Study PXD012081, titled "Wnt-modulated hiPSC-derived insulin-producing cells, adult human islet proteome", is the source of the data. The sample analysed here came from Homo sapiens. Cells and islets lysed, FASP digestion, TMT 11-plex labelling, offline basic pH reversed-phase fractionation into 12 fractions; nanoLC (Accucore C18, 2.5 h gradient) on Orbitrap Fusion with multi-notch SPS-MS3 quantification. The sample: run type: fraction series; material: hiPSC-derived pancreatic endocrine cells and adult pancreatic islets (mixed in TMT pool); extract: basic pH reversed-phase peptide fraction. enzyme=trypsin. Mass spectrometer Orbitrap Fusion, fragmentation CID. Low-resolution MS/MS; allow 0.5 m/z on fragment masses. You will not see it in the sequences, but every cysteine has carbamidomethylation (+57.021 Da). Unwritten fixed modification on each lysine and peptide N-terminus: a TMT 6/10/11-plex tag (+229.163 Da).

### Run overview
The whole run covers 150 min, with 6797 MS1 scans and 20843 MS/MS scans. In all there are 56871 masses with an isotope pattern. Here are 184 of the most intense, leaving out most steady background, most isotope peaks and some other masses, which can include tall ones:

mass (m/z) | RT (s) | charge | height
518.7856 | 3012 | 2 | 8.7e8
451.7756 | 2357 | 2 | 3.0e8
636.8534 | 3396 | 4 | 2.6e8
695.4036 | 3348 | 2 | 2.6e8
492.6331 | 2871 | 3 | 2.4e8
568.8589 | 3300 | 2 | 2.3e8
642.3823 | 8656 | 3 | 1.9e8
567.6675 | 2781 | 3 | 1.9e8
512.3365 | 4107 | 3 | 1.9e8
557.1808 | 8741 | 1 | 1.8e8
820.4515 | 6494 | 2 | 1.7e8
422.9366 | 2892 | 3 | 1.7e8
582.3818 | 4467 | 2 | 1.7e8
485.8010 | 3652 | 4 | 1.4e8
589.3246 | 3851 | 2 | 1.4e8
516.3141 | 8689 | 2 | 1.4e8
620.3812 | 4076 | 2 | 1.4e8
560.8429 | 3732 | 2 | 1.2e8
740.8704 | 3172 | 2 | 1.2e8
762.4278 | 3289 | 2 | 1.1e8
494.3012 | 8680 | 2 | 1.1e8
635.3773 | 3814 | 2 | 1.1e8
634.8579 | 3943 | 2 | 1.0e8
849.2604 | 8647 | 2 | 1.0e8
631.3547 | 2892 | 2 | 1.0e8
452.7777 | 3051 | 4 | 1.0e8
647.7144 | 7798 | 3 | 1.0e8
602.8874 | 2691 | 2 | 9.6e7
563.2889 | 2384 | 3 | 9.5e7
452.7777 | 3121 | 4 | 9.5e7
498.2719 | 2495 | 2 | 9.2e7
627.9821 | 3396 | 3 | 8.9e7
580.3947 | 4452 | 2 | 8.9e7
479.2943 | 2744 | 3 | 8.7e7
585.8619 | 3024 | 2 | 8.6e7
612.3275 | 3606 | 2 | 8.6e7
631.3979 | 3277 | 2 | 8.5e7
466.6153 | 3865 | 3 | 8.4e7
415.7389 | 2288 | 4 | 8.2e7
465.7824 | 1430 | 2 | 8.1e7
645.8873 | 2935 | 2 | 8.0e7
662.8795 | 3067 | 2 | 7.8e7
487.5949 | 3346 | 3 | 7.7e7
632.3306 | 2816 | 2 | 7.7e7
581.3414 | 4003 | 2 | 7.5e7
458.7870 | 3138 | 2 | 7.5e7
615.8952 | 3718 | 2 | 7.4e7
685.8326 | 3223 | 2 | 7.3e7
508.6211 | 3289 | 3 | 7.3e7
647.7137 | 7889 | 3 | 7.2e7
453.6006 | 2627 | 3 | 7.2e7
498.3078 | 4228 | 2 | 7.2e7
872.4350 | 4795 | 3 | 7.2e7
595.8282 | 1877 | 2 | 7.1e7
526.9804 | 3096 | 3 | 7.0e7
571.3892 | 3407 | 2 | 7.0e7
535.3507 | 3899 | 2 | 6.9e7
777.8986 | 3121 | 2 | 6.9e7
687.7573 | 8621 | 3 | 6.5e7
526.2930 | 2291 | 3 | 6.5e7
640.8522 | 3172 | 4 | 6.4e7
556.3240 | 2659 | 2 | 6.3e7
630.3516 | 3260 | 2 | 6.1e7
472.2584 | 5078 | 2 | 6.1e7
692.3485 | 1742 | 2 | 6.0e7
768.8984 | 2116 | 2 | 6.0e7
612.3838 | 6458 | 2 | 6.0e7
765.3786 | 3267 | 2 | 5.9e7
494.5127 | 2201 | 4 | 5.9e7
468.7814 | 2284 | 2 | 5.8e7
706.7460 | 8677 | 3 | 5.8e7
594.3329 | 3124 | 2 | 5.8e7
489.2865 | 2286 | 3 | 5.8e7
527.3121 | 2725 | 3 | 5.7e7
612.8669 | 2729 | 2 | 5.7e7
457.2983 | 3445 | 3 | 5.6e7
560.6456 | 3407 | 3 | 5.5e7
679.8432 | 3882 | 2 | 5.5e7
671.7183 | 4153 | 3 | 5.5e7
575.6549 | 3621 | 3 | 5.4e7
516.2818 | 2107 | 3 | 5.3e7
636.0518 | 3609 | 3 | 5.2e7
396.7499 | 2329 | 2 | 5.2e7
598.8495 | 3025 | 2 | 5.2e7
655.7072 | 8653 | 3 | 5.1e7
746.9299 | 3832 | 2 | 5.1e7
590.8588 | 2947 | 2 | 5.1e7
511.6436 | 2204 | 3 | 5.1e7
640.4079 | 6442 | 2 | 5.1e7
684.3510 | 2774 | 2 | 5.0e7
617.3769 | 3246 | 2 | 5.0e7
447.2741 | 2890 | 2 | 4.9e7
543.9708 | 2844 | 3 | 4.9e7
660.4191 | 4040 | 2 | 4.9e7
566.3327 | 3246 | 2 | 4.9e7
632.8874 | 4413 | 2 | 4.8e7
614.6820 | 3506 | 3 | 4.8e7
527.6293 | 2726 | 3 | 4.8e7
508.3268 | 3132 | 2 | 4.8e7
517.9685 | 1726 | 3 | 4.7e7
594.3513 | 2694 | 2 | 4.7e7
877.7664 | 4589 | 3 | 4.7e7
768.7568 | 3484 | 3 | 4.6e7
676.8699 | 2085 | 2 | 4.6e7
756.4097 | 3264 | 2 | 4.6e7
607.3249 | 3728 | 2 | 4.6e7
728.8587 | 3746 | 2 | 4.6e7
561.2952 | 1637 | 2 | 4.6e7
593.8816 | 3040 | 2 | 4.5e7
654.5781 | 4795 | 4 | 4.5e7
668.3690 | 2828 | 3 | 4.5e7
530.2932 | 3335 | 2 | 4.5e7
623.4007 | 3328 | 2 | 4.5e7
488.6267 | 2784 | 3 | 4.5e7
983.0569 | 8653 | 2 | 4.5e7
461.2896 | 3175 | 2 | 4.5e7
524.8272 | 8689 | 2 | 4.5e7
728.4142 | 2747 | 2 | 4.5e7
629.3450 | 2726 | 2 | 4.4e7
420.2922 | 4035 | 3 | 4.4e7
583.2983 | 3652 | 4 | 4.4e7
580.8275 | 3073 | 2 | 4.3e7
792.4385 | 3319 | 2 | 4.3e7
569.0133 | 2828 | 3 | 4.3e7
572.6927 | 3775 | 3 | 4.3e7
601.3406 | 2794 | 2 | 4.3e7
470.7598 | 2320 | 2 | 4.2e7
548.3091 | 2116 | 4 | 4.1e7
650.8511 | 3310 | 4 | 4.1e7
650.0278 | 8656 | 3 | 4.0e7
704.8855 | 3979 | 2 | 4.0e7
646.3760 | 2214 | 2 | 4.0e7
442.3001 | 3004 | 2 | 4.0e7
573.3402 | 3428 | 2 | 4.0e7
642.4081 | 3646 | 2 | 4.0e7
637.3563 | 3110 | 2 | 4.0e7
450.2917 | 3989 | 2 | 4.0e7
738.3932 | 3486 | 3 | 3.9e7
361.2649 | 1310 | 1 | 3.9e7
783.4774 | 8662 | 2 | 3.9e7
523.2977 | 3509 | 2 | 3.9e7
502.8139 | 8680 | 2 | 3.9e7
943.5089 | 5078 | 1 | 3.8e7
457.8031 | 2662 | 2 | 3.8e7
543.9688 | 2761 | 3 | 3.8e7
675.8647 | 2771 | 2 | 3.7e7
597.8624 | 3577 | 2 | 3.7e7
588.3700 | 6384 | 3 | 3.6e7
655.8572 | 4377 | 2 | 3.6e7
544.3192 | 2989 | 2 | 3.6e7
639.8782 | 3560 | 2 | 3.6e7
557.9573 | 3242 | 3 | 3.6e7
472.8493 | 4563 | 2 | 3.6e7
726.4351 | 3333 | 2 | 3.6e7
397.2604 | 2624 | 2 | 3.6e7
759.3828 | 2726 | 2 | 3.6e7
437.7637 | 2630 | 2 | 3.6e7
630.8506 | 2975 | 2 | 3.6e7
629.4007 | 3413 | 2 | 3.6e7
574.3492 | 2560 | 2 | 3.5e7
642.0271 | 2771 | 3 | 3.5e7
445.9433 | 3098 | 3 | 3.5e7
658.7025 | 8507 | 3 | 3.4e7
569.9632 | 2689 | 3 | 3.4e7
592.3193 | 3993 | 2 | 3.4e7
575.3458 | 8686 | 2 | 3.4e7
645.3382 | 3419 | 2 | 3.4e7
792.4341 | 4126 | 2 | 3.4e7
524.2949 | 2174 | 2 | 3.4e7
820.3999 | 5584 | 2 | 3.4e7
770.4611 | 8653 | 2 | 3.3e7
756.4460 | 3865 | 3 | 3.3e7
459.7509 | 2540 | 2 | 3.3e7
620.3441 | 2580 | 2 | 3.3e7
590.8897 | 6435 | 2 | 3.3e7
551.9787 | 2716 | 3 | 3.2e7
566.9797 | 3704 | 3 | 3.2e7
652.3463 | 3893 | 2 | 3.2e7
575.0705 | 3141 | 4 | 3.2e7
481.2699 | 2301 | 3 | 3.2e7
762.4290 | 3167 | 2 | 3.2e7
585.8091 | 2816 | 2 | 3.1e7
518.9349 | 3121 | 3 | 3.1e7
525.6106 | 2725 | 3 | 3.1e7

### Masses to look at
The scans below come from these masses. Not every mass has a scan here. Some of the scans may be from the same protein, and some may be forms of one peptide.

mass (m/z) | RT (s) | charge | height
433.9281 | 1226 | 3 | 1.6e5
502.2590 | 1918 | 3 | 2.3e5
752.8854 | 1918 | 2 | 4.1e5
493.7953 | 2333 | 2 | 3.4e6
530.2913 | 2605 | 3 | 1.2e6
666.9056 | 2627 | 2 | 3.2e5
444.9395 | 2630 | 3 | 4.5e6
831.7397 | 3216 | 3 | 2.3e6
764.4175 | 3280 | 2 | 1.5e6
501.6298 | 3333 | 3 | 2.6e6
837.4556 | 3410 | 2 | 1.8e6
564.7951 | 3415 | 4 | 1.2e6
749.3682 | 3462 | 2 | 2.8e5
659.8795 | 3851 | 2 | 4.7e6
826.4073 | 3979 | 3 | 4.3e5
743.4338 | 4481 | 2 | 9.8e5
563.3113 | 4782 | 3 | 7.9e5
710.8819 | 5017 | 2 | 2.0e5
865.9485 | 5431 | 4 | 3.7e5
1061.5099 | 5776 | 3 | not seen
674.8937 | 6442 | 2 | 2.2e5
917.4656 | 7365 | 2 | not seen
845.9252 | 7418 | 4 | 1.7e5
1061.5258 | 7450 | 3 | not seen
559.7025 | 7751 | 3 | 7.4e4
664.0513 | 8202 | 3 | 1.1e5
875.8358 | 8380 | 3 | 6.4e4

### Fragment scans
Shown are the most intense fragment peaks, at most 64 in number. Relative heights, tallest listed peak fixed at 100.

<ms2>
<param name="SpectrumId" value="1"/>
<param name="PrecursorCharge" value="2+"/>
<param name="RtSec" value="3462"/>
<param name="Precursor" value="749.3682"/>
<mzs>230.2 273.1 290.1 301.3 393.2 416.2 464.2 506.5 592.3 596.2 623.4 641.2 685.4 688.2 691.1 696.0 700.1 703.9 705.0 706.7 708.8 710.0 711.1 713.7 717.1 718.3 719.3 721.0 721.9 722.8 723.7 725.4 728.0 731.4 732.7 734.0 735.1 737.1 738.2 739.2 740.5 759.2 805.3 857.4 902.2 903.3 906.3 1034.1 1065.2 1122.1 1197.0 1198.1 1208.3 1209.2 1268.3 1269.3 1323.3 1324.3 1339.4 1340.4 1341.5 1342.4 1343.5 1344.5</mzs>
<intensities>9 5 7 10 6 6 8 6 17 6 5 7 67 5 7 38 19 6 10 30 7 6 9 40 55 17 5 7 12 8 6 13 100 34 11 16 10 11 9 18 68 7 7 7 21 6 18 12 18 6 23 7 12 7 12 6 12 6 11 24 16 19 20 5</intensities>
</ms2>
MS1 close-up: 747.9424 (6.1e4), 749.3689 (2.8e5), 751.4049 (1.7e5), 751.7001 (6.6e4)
Assignment: AYQFYYGSNR
Match confidence: almost certain
Fragment ions: 740.5 = p-H2O++; 902.2 = b5; 1065.2 = b6; 906.3 = y7; 739.2 = b4; 592.3 = b3; 1034.1 = y8; 1323.3 = b9; 711.1 = a4; 464.2 = b2; 759.2 = y6; 721.0 = b4-H2O; 903.3 = b5 isotope; 596.2 = y5; 1324.3 = b9 isotope; 273.1 = a1

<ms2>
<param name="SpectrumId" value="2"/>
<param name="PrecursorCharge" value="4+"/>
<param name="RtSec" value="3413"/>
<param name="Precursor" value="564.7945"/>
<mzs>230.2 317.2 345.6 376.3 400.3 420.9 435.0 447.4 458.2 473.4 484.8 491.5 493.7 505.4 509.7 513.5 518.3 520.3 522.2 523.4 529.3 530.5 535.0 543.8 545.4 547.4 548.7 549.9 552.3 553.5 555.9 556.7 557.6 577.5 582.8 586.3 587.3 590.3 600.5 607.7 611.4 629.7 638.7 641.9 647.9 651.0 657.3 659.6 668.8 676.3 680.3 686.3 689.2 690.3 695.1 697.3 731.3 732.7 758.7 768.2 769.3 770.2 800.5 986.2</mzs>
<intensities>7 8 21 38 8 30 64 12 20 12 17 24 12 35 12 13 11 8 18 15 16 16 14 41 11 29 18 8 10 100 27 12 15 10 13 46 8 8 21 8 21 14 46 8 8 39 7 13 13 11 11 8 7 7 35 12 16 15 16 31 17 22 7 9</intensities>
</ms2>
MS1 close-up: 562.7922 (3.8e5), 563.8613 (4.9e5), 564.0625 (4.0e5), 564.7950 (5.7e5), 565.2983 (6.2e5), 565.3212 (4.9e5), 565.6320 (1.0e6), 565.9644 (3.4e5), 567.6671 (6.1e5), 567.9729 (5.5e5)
Assignment: EEVSGHLYSGSTGHQIGLR
Match confidence: almost certain
Fragment ions: 435.0 = b6++; 586.3 = y5; 638.7 = y12++; 695.1 = y13++; 491.5 = b7++; 600.5 = b15+++; 458.2 = y4; 484.8 = y9++; 731.3 = b5; 557.6 = y16+++ or b14+++; 513.5 = y10++; 590.3 = y17+++

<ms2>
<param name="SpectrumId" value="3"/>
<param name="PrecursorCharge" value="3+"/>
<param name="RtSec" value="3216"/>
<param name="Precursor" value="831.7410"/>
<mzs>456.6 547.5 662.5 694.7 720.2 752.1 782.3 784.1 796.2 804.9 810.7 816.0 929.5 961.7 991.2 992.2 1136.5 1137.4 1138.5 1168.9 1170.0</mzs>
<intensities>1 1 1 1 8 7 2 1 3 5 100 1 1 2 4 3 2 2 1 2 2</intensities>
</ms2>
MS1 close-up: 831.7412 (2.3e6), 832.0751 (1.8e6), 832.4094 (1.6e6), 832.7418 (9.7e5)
Assignment: TQRPAM(+15.99)VQTEDQYQFSYR
Match confidence: highly likely
Fragment ions: 752.1 = b11++

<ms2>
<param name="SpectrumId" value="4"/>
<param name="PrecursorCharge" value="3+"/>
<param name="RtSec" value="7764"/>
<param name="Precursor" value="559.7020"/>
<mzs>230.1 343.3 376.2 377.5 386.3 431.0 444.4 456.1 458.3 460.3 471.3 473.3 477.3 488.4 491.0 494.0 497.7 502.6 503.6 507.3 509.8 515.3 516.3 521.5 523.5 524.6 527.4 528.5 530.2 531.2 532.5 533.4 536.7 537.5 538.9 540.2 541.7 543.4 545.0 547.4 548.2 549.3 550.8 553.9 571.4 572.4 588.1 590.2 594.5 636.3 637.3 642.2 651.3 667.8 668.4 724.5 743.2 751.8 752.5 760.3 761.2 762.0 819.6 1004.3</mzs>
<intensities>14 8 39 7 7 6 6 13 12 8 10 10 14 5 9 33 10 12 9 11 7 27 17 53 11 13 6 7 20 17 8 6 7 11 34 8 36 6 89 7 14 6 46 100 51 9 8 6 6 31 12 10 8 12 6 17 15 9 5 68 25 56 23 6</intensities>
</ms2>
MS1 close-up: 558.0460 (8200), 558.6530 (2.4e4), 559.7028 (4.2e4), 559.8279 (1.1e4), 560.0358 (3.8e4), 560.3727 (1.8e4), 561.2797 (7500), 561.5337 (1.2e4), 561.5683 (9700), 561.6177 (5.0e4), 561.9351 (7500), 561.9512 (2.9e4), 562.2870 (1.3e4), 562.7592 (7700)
Assignment: LLDLKPYK
Match confidence: almost certain
Fragment ions: 521.5 = b5++; 571.4 = b3; 376.2 = y1; 636.3 = y3; 456.1 = b2; 637.3 = y3 isotope; 667.8 = y7++; 497.7 = y4++; 572.4 = b3 isotope; 651.3 = b7++; 543.4 = a3

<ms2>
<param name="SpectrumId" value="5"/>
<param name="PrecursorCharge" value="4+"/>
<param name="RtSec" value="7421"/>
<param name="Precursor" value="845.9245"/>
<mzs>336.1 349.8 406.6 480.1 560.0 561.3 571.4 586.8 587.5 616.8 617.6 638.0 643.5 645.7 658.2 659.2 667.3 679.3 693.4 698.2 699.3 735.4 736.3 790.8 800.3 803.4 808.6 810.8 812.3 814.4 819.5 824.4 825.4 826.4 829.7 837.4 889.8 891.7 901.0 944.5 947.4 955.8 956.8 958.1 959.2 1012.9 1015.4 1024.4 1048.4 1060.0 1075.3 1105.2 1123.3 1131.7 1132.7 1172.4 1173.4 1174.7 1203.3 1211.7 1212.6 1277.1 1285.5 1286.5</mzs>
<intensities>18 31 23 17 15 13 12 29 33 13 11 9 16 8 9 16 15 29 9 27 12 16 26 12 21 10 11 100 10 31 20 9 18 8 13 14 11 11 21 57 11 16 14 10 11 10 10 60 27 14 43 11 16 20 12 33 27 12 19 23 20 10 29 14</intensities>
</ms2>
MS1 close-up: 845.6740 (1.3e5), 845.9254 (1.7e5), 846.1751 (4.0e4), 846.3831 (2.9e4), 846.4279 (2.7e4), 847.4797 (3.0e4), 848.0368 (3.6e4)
Assignment: NCGHIFCNTCSSN(+0.98)ELALPSYPKPVR
Match confidence: more likely than not
Alternatives: NCGHIFCNTCSSNELALPSYPKPVR selected as M+1 (less likely)
Either deamidation, or the instrument picked a heavier isotope.
Fragment ions, taking the likeliest candidate: 1024.4 = y16++; 944.5 = y15++; 1075.3 = y7; 1172.4 = y8; 349.8 = b4++; 586.8 = y8++; 1285.5 = y9 or y20++; 1173.4 = y8 isotope; 698.2 = b4; 1048.4 = b16++; 901.0 = y14++; 825.4 = y5; 735.4 = y11++; 667.3 = b9++; 616.8 = b8++; 790.8 = b11++ or y12-H2O++; 699.3 = b4 isotope; 1105.2 = b17++; 958.1 = b6; 1012.9 = b15++; 826.4 = y5 isotope

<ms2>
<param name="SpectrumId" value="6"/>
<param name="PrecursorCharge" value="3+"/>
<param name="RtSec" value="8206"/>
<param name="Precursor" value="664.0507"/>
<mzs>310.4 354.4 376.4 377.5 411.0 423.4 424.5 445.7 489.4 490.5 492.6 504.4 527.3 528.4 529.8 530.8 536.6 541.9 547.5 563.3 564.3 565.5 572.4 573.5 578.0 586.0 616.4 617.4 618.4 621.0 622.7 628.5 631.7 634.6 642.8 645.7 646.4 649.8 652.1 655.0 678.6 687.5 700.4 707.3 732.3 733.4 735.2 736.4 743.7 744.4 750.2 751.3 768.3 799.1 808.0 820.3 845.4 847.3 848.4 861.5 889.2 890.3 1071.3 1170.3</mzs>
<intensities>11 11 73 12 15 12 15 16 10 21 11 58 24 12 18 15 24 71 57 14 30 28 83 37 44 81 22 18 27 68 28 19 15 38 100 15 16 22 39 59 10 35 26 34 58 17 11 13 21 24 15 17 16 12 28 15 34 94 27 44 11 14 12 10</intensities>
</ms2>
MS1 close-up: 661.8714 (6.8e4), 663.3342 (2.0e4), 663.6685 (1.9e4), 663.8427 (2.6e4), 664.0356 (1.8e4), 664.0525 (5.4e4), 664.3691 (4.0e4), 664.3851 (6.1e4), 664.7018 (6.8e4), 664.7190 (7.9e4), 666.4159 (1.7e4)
Assignment: TLQQFPGGSIDLQK
Match confidence: almost certain
Fragment ions: 847.3 = b5; 572.4 = b3 or y9++; 376.4 = y1; 621.0 = b10-H2O++; 504.4 = y2; 732.3 = y4; 687.5 = b11++; 845.4 = y5; 808.0 = b13++; 848.4 = b5 isotope; 700.4 = b4; 529.8 = b8++; 733.4 = y4 isotope; 377.5 = y1 isotope; 423.4 = y5++; 799.1 = b13-H2O++

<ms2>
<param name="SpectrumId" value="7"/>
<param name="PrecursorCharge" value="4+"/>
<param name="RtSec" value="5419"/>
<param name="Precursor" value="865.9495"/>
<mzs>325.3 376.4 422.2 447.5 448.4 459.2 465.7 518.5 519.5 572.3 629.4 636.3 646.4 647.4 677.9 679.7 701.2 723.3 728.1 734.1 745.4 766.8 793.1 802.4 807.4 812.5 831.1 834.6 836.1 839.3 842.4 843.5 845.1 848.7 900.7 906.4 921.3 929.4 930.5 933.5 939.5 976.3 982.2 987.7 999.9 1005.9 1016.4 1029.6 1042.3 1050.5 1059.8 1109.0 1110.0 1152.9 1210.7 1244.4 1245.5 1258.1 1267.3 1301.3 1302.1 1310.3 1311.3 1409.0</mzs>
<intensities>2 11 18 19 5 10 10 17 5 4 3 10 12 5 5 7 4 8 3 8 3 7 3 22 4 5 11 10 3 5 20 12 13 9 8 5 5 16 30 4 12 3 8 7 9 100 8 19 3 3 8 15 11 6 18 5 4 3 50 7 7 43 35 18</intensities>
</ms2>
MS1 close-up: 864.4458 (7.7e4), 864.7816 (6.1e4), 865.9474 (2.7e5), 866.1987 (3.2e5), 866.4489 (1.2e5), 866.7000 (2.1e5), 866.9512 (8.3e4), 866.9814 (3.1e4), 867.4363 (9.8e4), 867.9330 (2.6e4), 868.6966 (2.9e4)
Assignment: ARPSQ(+0.98)FPEQSSSAQQNGSVSDISPVQAAK
Match confidence: highly likely
Fragment ions: 1310.3 = b23++; 930.5 = b15++; 802.4 = b13++; 842.4 = y6; 447.5 = y2; 422.2 = y6++; 518.5 = y3; 929.4 = y16++ or y7; 1109.0 = b19++; 646.4 = y4; 843.5 = y6 isotope; 376.4 = y1; 465.7 = y7++; 459.2 = b6++; 636.3 = b9++; 1016.4 = b17++; 1059.8 = b18++; 987.7 = b16++; 1301.3 = b23-H2O++; 1152.9 = b20++; 448.4 = y2 isotope; 647.4 = y4 isotope; 519.5 = y3 isotope; 629.4 = y4-NH3; 1050.5 = b18-H2O++; 745.4 = y5

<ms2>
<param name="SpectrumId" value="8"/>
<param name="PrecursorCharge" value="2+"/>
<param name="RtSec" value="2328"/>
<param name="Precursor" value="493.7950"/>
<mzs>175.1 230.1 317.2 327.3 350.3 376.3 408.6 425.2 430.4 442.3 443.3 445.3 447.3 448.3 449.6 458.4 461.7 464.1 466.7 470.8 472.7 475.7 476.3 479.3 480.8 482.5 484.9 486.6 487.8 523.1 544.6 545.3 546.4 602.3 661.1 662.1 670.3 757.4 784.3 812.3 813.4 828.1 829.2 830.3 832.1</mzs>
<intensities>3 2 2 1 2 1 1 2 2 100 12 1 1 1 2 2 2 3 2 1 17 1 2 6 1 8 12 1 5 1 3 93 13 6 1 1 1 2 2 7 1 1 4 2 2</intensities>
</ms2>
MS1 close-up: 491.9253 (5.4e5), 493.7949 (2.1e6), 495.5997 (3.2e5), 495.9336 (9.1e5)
Assignment: SIDGPIR
Match confidence: highly likely
Fragment ions: 442.3 = y4; 545.3 = b3; 546.4 = b3 isotope; 484.9 = p-H2O++; 443.3 = y4 isotope; 602.3 = b4; 175.1 = y1; 425.2 = y4-NH3

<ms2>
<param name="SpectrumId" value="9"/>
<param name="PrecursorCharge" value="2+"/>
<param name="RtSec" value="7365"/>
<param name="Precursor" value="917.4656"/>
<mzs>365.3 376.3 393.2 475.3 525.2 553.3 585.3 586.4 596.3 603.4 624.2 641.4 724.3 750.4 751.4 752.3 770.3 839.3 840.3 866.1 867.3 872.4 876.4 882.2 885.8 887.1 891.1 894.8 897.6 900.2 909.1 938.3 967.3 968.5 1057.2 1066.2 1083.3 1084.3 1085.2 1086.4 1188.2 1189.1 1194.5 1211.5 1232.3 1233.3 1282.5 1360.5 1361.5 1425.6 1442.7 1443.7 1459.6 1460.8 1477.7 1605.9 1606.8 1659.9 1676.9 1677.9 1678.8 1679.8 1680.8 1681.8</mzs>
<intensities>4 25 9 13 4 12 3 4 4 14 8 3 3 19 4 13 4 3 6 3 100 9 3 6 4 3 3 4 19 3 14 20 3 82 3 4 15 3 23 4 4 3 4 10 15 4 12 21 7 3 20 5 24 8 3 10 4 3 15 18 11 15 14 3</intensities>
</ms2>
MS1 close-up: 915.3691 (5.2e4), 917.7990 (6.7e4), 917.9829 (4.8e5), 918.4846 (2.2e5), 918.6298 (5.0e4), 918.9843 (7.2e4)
Assignment: unassigned

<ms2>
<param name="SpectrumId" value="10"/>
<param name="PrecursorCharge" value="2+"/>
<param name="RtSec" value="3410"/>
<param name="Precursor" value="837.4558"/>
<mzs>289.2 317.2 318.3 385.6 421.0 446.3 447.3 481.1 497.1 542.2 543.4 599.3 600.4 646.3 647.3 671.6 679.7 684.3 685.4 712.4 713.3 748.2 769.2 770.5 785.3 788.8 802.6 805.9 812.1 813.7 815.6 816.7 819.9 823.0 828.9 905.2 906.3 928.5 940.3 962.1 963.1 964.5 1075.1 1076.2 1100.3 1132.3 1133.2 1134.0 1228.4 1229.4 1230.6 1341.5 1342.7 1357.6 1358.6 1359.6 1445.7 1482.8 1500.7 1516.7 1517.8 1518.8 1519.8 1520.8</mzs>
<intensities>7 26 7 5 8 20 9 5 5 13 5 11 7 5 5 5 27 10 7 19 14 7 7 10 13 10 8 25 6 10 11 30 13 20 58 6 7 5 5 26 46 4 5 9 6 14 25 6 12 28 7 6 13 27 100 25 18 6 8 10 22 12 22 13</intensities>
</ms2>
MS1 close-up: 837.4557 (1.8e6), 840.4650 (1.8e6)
Assignment: SPQGLGASTAEISAR
Match confidence: almost certain
Fragment ions: 1357.6 = y14; 317.2 = b1; 446.3 = y4; 712.4 = b5; 1132.3 = y12; 542.2 = b3; 1228.4 = b11; 599.3 = b4; 684.3 = a5; 289.2 = a1; 769.2 = b6; 1341.5 = b12; 1482.8 = b14-NH3; 905.2 = y9; 646.3 = y6

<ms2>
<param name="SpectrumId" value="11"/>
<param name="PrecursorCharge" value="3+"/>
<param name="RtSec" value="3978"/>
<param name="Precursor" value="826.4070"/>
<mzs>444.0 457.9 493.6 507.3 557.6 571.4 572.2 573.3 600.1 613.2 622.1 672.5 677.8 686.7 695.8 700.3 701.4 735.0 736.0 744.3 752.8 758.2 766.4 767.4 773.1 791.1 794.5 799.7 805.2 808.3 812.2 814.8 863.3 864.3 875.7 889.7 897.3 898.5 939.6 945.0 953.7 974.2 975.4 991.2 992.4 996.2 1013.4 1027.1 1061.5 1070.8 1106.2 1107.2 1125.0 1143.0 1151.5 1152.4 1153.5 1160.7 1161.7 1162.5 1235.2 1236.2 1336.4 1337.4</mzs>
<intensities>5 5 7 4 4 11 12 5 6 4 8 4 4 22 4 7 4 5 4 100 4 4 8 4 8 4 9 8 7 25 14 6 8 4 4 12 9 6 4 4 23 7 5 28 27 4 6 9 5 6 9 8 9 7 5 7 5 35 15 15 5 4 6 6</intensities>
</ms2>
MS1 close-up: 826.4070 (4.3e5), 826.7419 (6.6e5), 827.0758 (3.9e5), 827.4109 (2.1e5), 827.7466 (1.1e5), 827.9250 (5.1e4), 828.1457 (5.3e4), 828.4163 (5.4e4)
Assignment: TQRPAMVQTEDQYQFSYR
Match confidence: almost certain
Fragment ions: 744.3 = b11++; 991.2 = y7; 808.3 = b12++; 953.7 = b14++; 686.7 = b10++; 572.2 = y4; 889.7 = b13++; 571.4 = b8++; 1027.1 = b15++; 897.3 = b6-NH3; 1106.2 = y8; 766.4 = b5-NH3; 622.1 = b9++; 863.3 = y6; 700.3 = y5; 1337.4 = y10 isotope; 1013.4 = b7; 898.5 = b6-NH3 isotope; 1336.4 = y10; 1235.2 = y9; 573.3 = y4 isotope; 1236.2 = y9 isotope; 767.4 = b5-NH3 isotope; 864.3 = y6 isotope; 701.4 = y5 isotope

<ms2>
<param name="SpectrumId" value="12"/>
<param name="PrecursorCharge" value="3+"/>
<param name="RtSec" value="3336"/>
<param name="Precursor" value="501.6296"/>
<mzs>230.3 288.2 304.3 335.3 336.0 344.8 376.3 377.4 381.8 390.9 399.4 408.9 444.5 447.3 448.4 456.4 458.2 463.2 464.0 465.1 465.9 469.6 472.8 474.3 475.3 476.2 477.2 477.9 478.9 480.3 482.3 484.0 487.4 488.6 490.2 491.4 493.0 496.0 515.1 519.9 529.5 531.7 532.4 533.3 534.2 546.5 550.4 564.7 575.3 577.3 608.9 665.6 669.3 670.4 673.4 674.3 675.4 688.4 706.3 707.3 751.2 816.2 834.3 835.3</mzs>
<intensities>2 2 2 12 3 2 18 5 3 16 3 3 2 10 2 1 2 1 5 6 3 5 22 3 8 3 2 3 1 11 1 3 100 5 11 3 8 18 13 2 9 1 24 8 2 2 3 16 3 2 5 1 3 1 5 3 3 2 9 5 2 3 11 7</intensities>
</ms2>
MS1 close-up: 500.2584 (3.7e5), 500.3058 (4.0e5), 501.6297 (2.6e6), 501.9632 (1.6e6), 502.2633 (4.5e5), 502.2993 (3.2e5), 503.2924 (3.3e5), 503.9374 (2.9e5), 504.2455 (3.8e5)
Assignment: FLSEQHGVK
Match confidence: almost certain
Fragment ions: 532.4 = y3; 376.3 = y1; 496.0 = p-H2O+++; 564.7 = b8++; 335.3 = y4++; 490.2 = b2; 834.3 = b5; 706.3 = b4; 475.3 = y2; 533.3 = y3 isotope; 835.3 = b5 isotope; 707.3 = b4 isotope; 669.3 = y4; 399.4 = y5++; 476.2 = y2 isotope; 491.4 = b2 isotope; 670.4 = y4 isotope

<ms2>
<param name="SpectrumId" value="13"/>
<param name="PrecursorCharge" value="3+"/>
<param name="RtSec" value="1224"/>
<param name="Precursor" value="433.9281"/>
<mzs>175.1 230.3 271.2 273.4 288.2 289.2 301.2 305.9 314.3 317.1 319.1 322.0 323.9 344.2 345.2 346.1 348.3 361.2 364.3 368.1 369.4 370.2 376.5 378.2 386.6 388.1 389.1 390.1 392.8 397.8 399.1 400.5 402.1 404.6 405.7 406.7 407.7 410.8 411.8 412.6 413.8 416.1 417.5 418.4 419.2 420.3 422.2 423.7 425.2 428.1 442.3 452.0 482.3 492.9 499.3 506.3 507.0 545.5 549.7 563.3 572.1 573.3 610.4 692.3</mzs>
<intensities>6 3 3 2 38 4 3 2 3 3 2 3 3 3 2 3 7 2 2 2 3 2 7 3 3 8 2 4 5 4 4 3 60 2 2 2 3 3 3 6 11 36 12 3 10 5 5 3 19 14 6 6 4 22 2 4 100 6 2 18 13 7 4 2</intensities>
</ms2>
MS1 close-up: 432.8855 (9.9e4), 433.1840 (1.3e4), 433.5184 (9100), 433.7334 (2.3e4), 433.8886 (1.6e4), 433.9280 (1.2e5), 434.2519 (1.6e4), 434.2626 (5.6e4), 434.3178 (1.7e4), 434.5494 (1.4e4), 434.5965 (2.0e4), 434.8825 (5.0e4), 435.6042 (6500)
Assignment: RLQQQELR
Match confidence: almost certain
Fragment ions: 507.0 = b6++; 288.2 = y2; 563.3 = b7++; 428.1 = p-H2O+++; 417.5 = y3; 175.1 = y1; 545.5 = y4; 418.4 = y3 isotope

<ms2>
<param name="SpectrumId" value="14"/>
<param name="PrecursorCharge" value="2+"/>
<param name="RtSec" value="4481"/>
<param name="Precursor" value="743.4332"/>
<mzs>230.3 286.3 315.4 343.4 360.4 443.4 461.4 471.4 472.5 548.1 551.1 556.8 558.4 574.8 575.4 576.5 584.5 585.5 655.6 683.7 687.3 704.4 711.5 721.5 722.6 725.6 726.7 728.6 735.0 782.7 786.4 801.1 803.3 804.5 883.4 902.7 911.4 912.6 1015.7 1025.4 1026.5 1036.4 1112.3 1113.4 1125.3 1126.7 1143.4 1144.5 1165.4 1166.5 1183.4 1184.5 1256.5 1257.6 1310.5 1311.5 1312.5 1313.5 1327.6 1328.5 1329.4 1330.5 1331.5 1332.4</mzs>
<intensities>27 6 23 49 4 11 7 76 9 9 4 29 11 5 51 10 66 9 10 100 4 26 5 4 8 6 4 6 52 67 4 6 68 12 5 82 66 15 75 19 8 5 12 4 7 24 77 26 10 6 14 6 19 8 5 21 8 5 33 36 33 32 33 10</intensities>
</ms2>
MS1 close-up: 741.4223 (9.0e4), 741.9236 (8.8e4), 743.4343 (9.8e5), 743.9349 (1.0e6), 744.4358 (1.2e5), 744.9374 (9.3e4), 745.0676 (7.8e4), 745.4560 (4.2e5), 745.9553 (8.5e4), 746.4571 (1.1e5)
Assignment: LQLVVENSAQR
Match confidence: almost certain
Fragment ions: 683.7 = b4; 902.7 = y8; 1143.4 = y10; 471.4 = b2; 1015.7 = y9; 803.3 = y7; 782.7 = b5; 584.5 = b3; 575.4 = y5; 343.4 = b1; 704.4 = y6; 1144.5 = y10 isotope; 1126.7 = y10-NH3; 315.4 = a1; 804.5 = y7 isotope; 558.4 = y5-NH3; 443.4 = a2; 655.6 = a4; 576.5 = y5 isotope; 585.5 = b3 isotope; 472.5 = b2 isotope; 461.4 = y4; 286.3 = y2-NH3; 786.4 = y7-NH3; 687.3 = y6-NH3

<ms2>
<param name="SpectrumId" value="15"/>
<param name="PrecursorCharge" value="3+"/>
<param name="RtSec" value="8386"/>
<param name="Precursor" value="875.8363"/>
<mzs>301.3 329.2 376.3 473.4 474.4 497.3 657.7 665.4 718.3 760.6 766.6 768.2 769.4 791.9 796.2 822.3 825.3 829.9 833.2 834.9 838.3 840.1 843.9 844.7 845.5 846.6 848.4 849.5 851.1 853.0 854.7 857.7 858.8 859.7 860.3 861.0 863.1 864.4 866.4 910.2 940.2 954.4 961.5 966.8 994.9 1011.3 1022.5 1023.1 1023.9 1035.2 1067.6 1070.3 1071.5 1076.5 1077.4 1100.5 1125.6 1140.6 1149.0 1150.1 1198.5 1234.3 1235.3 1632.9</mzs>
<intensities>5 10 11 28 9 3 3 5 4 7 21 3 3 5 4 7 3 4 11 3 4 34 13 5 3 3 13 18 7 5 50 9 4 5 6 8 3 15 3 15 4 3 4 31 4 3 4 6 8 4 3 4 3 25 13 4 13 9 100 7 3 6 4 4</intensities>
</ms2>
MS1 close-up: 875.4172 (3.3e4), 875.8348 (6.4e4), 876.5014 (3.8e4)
Assignment: VPPIKPNAGEESVMNLDK
Match confidence: almost certain
Fragment ions: 1149.0 = y17++; 473.4 = y2-H2O; 766.6 = y17+++; 849.5 = y5; 1125.6 = b17++; 376.3 = y1; 329.2 = b1; 474.4 = y2-H2O isotope; 1140.6 = y17-H2O++ or y17-NH3++; 301.3 = a1; 796.2 = b11++; 718.3 = y4; 1632.9 = y13

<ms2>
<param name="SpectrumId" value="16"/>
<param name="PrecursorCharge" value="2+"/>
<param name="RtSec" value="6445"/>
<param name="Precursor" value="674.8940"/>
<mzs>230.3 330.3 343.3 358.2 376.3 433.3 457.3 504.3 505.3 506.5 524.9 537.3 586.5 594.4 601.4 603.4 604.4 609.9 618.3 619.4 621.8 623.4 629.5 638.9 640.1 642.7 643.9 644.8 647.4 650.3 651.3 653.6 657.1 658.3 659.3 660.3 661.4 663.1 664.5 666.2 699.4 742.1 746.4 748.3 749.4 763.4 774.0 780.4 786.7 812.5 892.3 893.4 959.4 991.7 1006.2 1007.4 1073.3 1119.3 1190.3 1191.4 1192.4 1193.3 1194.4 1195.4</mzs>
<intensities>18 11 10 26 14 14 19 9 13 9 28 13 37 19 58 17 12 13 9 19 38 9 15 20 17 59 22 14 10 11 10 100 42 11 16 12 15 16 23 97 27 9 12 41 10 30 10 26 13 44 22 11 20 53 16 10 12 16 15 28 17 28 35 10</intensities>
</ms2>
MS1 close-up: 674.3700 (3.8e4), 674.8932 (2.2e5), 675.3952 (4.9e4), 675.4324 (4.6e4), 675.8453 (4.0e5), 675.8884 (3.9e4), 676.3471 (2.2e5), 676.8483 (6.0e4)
Assignment: QVELLFNTR
Match confidence: almost certain
Fragment ions: 666.2 = p-H2O++; 991.7 = y8; 812.5 = b5; 586.5 = b3; 763.4 = y6; 699.4 = b4; 358.2 = b1; 959.4 = b6; 457.3 = b2; 537.3 = y4; 746.4 = y6-NH3; 330.3 = a1; 650.3 = y5

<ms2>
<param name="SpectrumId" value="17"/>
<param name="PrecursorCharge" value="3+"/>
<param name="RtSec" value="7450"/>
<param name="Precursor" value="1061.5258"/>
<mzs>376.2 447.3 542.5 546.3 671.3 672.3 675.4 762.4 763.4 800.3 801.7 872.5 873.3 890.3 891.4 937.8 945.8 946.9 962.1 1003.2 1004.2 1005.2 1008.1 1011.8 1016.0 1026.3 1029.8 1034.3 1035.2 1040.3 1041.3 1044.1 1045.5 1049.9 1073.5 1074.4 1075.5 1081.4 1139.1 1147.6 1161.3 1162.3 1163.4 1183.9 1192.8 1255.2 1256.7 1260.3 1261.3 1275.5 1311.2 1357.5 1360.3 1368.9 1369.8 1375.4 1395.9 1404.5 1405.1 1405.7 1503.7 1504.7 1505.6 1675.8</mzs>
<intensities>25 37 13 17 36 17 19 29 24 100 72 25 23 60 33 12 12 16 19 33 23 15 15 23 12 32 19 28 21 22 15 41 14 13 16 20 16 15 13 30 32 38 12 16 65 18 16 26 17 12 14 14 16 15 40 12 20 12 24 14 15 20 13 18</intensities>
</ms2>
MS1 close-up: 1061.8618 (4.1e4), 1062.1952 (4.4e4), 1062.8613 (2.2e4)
Assignment: QLAEEPM(+15.99)DTDQGNSM(+15.99)LSAIQSEVAK
Match confidence: almost certain
Fragment ions: 800.3 = b5; 890.3 = y6; 1044.1 = b7; 447.3 = y2; 671.3 = b4; 891.4 = y6 isotope; 1003.2 = y7; 1161.3 = y9; 1026.3 = b7-H2O; 762.4 = y5; 1260.3 = b9; 376.2 = y1; 872.5 = b14-H2O++ or y6-H2O; 1004.2 = y7 isotope; 1074.4 = y8; 962.1 = y16++; 675.4 = y4; 672.3 = b4 isotope; 546.3 = y3; 1261.3 = b9 isotope; 1075.5 = y8 isotope; 1256.7 = y21++ or y10-H2O; 1081.4 = b18-H2O++; 1503.7 = b11; 1368.9 = b23++; 1357.5 = b10-H2O; 1375.4 = b10; 945.8 = b15-H2O++

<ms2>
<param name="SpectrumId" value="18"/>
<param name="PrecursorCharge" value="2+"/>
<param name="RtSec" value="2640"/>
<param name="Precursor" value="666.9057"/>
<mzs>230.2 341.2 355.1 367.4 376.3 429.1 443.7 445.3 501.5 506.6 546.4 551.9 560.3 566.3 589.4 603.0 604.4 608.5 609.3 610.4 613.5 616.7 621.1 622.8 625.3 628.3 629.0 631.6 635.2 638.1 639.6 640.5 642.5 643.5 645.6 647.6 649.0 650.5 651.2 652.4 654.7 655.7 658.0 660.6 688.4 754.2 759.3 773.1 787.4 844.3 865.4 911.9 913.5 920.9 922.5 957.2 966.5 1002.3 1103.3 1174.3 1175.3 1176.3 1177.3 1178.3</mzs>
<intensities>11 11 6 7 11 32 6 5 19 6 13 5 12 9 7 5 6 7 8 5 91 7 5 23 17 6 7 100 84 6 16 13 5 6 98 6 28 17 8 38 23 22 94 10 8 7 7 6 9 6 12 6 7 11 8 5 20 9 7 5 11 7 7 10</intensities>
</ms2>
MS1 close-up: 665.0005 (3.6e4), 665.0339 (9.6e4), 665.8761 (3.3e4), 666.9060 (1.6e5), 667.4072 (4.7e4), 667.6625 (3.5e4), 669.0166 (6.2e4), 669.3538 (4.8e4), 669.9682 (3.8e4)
Assignment: HTGYVGLK
Match confidence: almost certain
Fragment ions: 645.6 = y4; 658.0 = p-H2O++; 966.5 = y7; 546.4 = y3; 865.4 = y6; 376.3 = y1; 787.4 = b5; 688.4 = b4; 367.4 = b1; 844.3 = b6

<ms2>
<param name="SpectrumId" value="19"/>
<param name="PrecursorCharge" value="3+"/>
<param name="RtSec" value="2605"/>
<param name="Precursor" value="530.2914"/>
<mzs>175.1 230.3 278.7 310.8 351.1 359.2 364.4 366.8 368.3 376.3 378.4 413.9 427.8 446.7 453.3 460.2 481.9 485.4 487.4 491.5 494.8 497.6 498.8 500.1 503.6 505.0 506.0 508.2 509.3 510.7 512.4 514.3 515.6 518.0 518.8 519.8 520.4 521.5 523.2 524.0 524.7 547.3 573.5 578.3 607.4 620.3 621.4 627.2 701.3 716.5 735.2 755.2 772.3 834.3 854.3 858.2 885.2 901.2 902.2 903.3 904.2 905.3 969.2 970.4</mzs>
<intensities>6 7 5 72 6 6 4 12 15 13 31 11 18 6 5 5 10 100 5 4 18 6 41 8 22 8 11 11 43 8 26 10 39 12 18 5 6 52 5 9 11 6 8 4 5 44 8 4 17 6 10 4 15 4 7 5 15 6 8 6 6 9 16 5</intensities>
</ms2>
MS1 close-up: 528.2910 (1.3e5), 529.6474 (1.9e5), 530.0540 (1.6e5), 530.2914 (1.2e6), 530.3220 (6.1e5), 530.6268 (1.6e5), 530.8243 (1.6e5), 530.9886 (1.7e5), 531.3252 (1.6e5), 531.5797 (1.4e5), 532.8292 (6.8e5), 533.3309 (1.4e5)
Assignment: HM(+15.99)LQVDPM(+15.99)K
Match confidence: almost certain
Fragment ions: 485.4 = b6++; 310.8 = y3++; 620.3 = y3; 378.4 = b4++; 427.8 = b5++; 969.2 = b6; 368.3 = y4++; 376.3 = y1; 735.2 = y4; 514.3 = b2; 481.9 = y6++; 621.4 = y3 isotope; 854.3 = b5; 607.4 = b8++; 970.4 = b6 isotope; 523.2 = y2; 755.2 = b4; 627.2 = b3; 834.3 = y5

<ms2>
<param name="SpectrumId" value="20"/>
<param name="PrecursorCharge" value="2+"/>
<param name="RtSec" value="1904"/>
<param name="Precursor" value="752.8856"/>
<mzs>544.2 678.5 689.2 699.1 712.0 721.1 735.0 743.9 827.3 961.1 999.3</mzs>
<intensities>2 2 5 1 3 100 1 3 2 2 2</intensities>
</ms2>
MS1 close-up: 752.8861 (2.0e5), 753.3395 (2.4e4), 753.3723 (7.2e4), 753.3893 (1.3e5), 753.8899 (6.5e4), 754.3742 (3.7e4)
Assignment: SINPGETAPSM(+15.99)R
Match confidence: highly likely
Fragment ions: 743.9 = p-H2O++; 544.2 = b3; 827.3 = b6

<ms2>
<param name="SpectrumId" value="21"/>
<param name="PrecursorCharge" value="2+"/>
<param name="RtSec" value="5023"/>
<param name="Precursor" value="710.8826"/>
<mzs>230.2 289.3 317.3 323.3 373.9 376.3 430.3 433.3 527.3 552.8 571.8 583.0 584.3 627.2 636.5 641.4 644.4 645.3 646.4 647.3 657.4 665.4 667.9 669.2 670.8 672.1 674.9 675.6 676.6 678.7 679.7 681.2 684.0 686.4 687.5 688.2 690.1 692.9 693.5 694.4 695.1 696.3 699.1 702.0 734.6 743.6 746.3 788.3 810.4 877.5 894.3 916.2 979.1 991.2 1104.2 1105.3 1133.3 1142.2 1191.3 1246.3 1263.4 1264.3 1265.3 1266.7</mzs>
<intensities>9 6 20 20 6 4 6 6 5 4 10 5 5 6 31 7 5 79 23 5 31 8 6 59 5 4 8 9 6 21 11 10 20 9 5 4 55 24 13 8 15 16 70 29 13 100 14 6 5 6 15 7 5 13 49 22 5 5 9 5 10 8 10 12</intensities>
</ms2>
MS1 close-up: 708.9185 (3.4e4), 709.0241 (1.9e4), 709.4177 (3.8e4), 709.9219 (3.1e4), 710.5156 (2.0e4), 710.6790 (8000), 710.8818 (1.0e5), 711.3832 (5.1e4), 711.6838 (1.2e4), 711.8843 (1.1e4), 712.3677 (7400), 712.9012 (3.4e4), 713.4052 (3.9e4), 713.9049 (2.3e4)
Assignment: SPLGGFQGCLR
Match confidence: highly likely
Fragment ions: 1104.2 = y10; 702.0 = p-H2O++; 1105.3 = y10 isotope; 317.3 = b1 or y5++; 894.3 = y8; 916.2 = b7; 641.4 = b5; 788.3 = b6; 289.3 = a1; 584.3 = b4; 527.3 = b3; 1133.3 = b9; 552.8 = y10++

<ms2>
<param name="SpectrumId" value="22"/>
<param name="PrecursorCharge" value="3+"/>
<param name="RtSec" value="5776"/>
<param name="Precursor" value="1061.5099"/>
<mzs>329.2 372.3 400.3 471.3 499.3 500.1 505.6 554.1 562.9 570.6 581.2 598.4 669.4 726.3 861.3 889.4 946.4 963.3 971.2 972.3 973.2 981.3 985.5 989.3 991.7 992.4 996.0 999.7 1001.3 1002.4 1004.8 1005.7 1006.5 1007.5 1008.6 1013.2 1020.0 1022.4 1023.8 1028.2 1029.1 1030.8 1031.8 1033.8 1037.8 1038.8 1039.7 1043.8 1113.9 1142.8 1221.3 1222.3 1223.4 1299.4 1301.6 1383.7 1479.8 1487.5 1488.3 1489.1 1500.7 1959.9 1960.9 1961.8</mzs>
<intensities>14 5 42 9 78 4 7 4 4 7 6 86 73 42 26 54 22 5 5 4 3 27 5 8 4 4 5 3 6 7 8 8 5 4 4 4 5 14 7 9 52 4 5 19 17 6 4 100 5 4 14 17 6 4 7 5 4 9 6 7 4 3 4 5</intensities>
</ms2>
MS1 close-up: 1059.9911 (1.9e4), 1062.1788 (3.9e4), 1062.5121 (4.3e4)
Assignment: HVN(+0.98)GQDQIVPGLYACGEAACASVHGANR selected as M+1
Match confidence: about even
Fragment ions: 400.3 = y4-NH3; 981.3 = y19++; 1022.4 = y20-NH3++; 581.2 = b3; 1030.8 = y20++; 992.4 = b7-NH3; 554.1 = y5

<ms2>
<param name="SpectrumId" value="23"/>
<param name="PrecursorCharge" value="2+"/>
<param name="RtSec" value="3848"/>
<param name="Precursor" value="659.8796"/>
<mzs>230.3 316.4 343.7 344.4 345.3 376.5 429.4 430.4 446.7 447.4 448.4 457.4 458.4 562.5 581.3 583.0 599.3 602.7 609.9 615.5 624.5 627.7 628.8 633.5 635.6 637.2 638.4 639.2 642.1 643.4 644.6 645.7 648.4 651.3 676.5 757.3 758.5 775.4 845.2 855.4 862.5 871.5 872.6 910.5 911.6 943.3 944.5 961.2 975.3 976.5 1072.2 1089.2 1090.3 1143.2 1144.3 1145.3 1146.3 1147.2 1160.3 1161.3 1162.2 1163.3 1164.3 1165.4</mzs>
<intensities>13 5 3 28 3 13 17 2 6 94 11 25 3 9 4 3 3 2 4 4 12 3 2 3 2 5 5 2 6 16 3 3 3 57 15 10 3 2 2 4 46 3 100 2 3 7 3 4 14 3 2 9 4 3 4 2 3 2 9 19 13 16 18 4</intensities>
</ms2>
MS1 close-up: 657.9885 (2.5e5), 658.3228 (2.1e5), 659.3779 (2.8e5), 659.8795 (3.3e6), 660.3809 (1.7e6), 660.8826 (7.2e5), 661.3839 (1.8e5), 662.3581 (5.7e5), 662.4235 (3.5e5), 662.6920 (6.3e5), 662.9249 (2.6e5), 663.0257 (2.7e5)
Assignment: NIWNDAK
Match confidence: almost certain
Fragment ions: 872.6 = b5; 447.4 = y2; 651.3 = p-H2O++; 862.5 = y5; 344.4 = b1; 457.4 = b2; 429.4 = a2 or y2-H2O; 643.4 = b3; 676.5 = y4; 376.5 = y1; 448.4 = y2 isotope; 757.3 = b4; 562.5 = y3; 316.4 = a1; 615.5 = a3; 855.4 = b5-NH3; 758.5 = b4 isotope; 458.4 = b2 isotope; 644.6 = b3 isotope

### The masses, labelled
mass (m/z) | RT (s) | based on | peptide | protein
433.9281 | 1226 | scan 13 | RLQQQELR | KIF2A
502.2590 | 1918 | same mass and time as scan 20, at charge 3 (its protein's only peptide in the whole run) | SINPGETAPSM(+15.99)R | APH1B (rests on one peptide)
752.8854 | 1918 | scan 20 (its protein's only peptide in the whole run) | SINPGETAPSM(+15.99)R | APH1B (rests on one peptide)
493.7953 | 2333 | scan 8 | SIDGPIR | GSPT2
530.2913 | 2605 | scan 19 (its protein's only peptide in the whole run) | HM(+15.99)LQVDPM(+15.99)K | PRKAA1 (rests on one peptide)
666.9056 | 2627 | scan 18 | HTGYVGLK | USP7
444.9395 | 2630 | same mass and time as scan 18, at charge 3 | HTGYVGLK | USP7
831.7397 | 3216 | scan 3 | TQRPAM(+15.99)VQTEDQYQFSYR | PTPRD
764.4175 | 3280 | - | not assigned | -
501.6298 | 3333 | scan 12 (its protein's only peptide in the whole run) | FLSEQHGVK | GLCE (rests on one peptide)
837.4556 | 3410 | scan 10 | SPQGLGASTAEISAR | PTPRD
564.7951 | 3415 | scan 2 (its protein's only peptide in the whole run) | EEVSGHLYSGSTGHQIGLR | FAM234A (rests on one peptide)
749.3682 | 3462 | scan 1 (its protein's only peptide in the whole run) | AYQFYYGSNR | APCDD1 (rests on one peptide)
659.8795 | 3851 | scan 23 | NIWNDAK | SDAD1
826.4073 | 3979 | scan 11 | TQRPAMVQTEDQYQFSYR | PTPRD
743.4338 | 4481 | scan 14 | LQLVVENSAQR | CCDC22
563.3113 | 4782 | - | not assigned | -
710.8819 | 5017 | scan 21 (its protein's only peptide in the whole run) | SPLGGFQGCLR | CNTNAP3B (or a close relative) (rests on one peptide)
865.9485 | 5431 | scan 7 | ARPSQ(+0.98)FPEQSSSAQQNGSVSDISPVQAAK | KIF2A
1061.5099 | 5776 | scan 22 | HVN(+0.98)GQDQIVPGLYACGEAACASVHGANR selected as M+1 (only a guess) | SDHA, if the peptide is right
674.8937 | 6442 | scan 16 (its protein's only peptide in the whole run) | QVELLFNTR | GTF2IRD1 (rests on one peptide)
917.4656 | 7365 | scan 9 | not assigned | -
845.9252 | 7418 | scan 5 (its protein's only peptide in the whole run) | NCGHIFCNTCSSN(+0.98)ELALPSYPKPVR (uncertain) | RUFY1 (rests on one peptide)
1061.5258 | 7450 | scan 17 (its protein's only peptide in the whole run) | QLAEEPM(+15.99)DTDQGNSM(+15.99)LSAIQSEVAK | UCHL5 (rests on one peptide)
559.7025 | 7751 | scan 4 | LLDLKPYK | RNGTT
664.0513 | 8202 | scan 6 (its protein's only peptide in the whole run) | TLQQFPGGSIDLQK | ECHDC1 (rests on one peptide)
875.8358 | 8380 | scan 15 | VPPIKPNAGEESVMNLDK | SDHA

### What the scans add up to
- Scans 3, 10 and 11: 2 peptides of Receptor-type tyrosine-protein phosphatase delta (PTPRD, P23468). These scans cover residues 589-603 and 1881-1898 of its 1912 residues.
- Scans 7 and 13: 2 peptides of Kinesin-like protein KIF2A (KIF2A, O00139). These scans cover residues 118-146 and 174-181 of its 706 residues.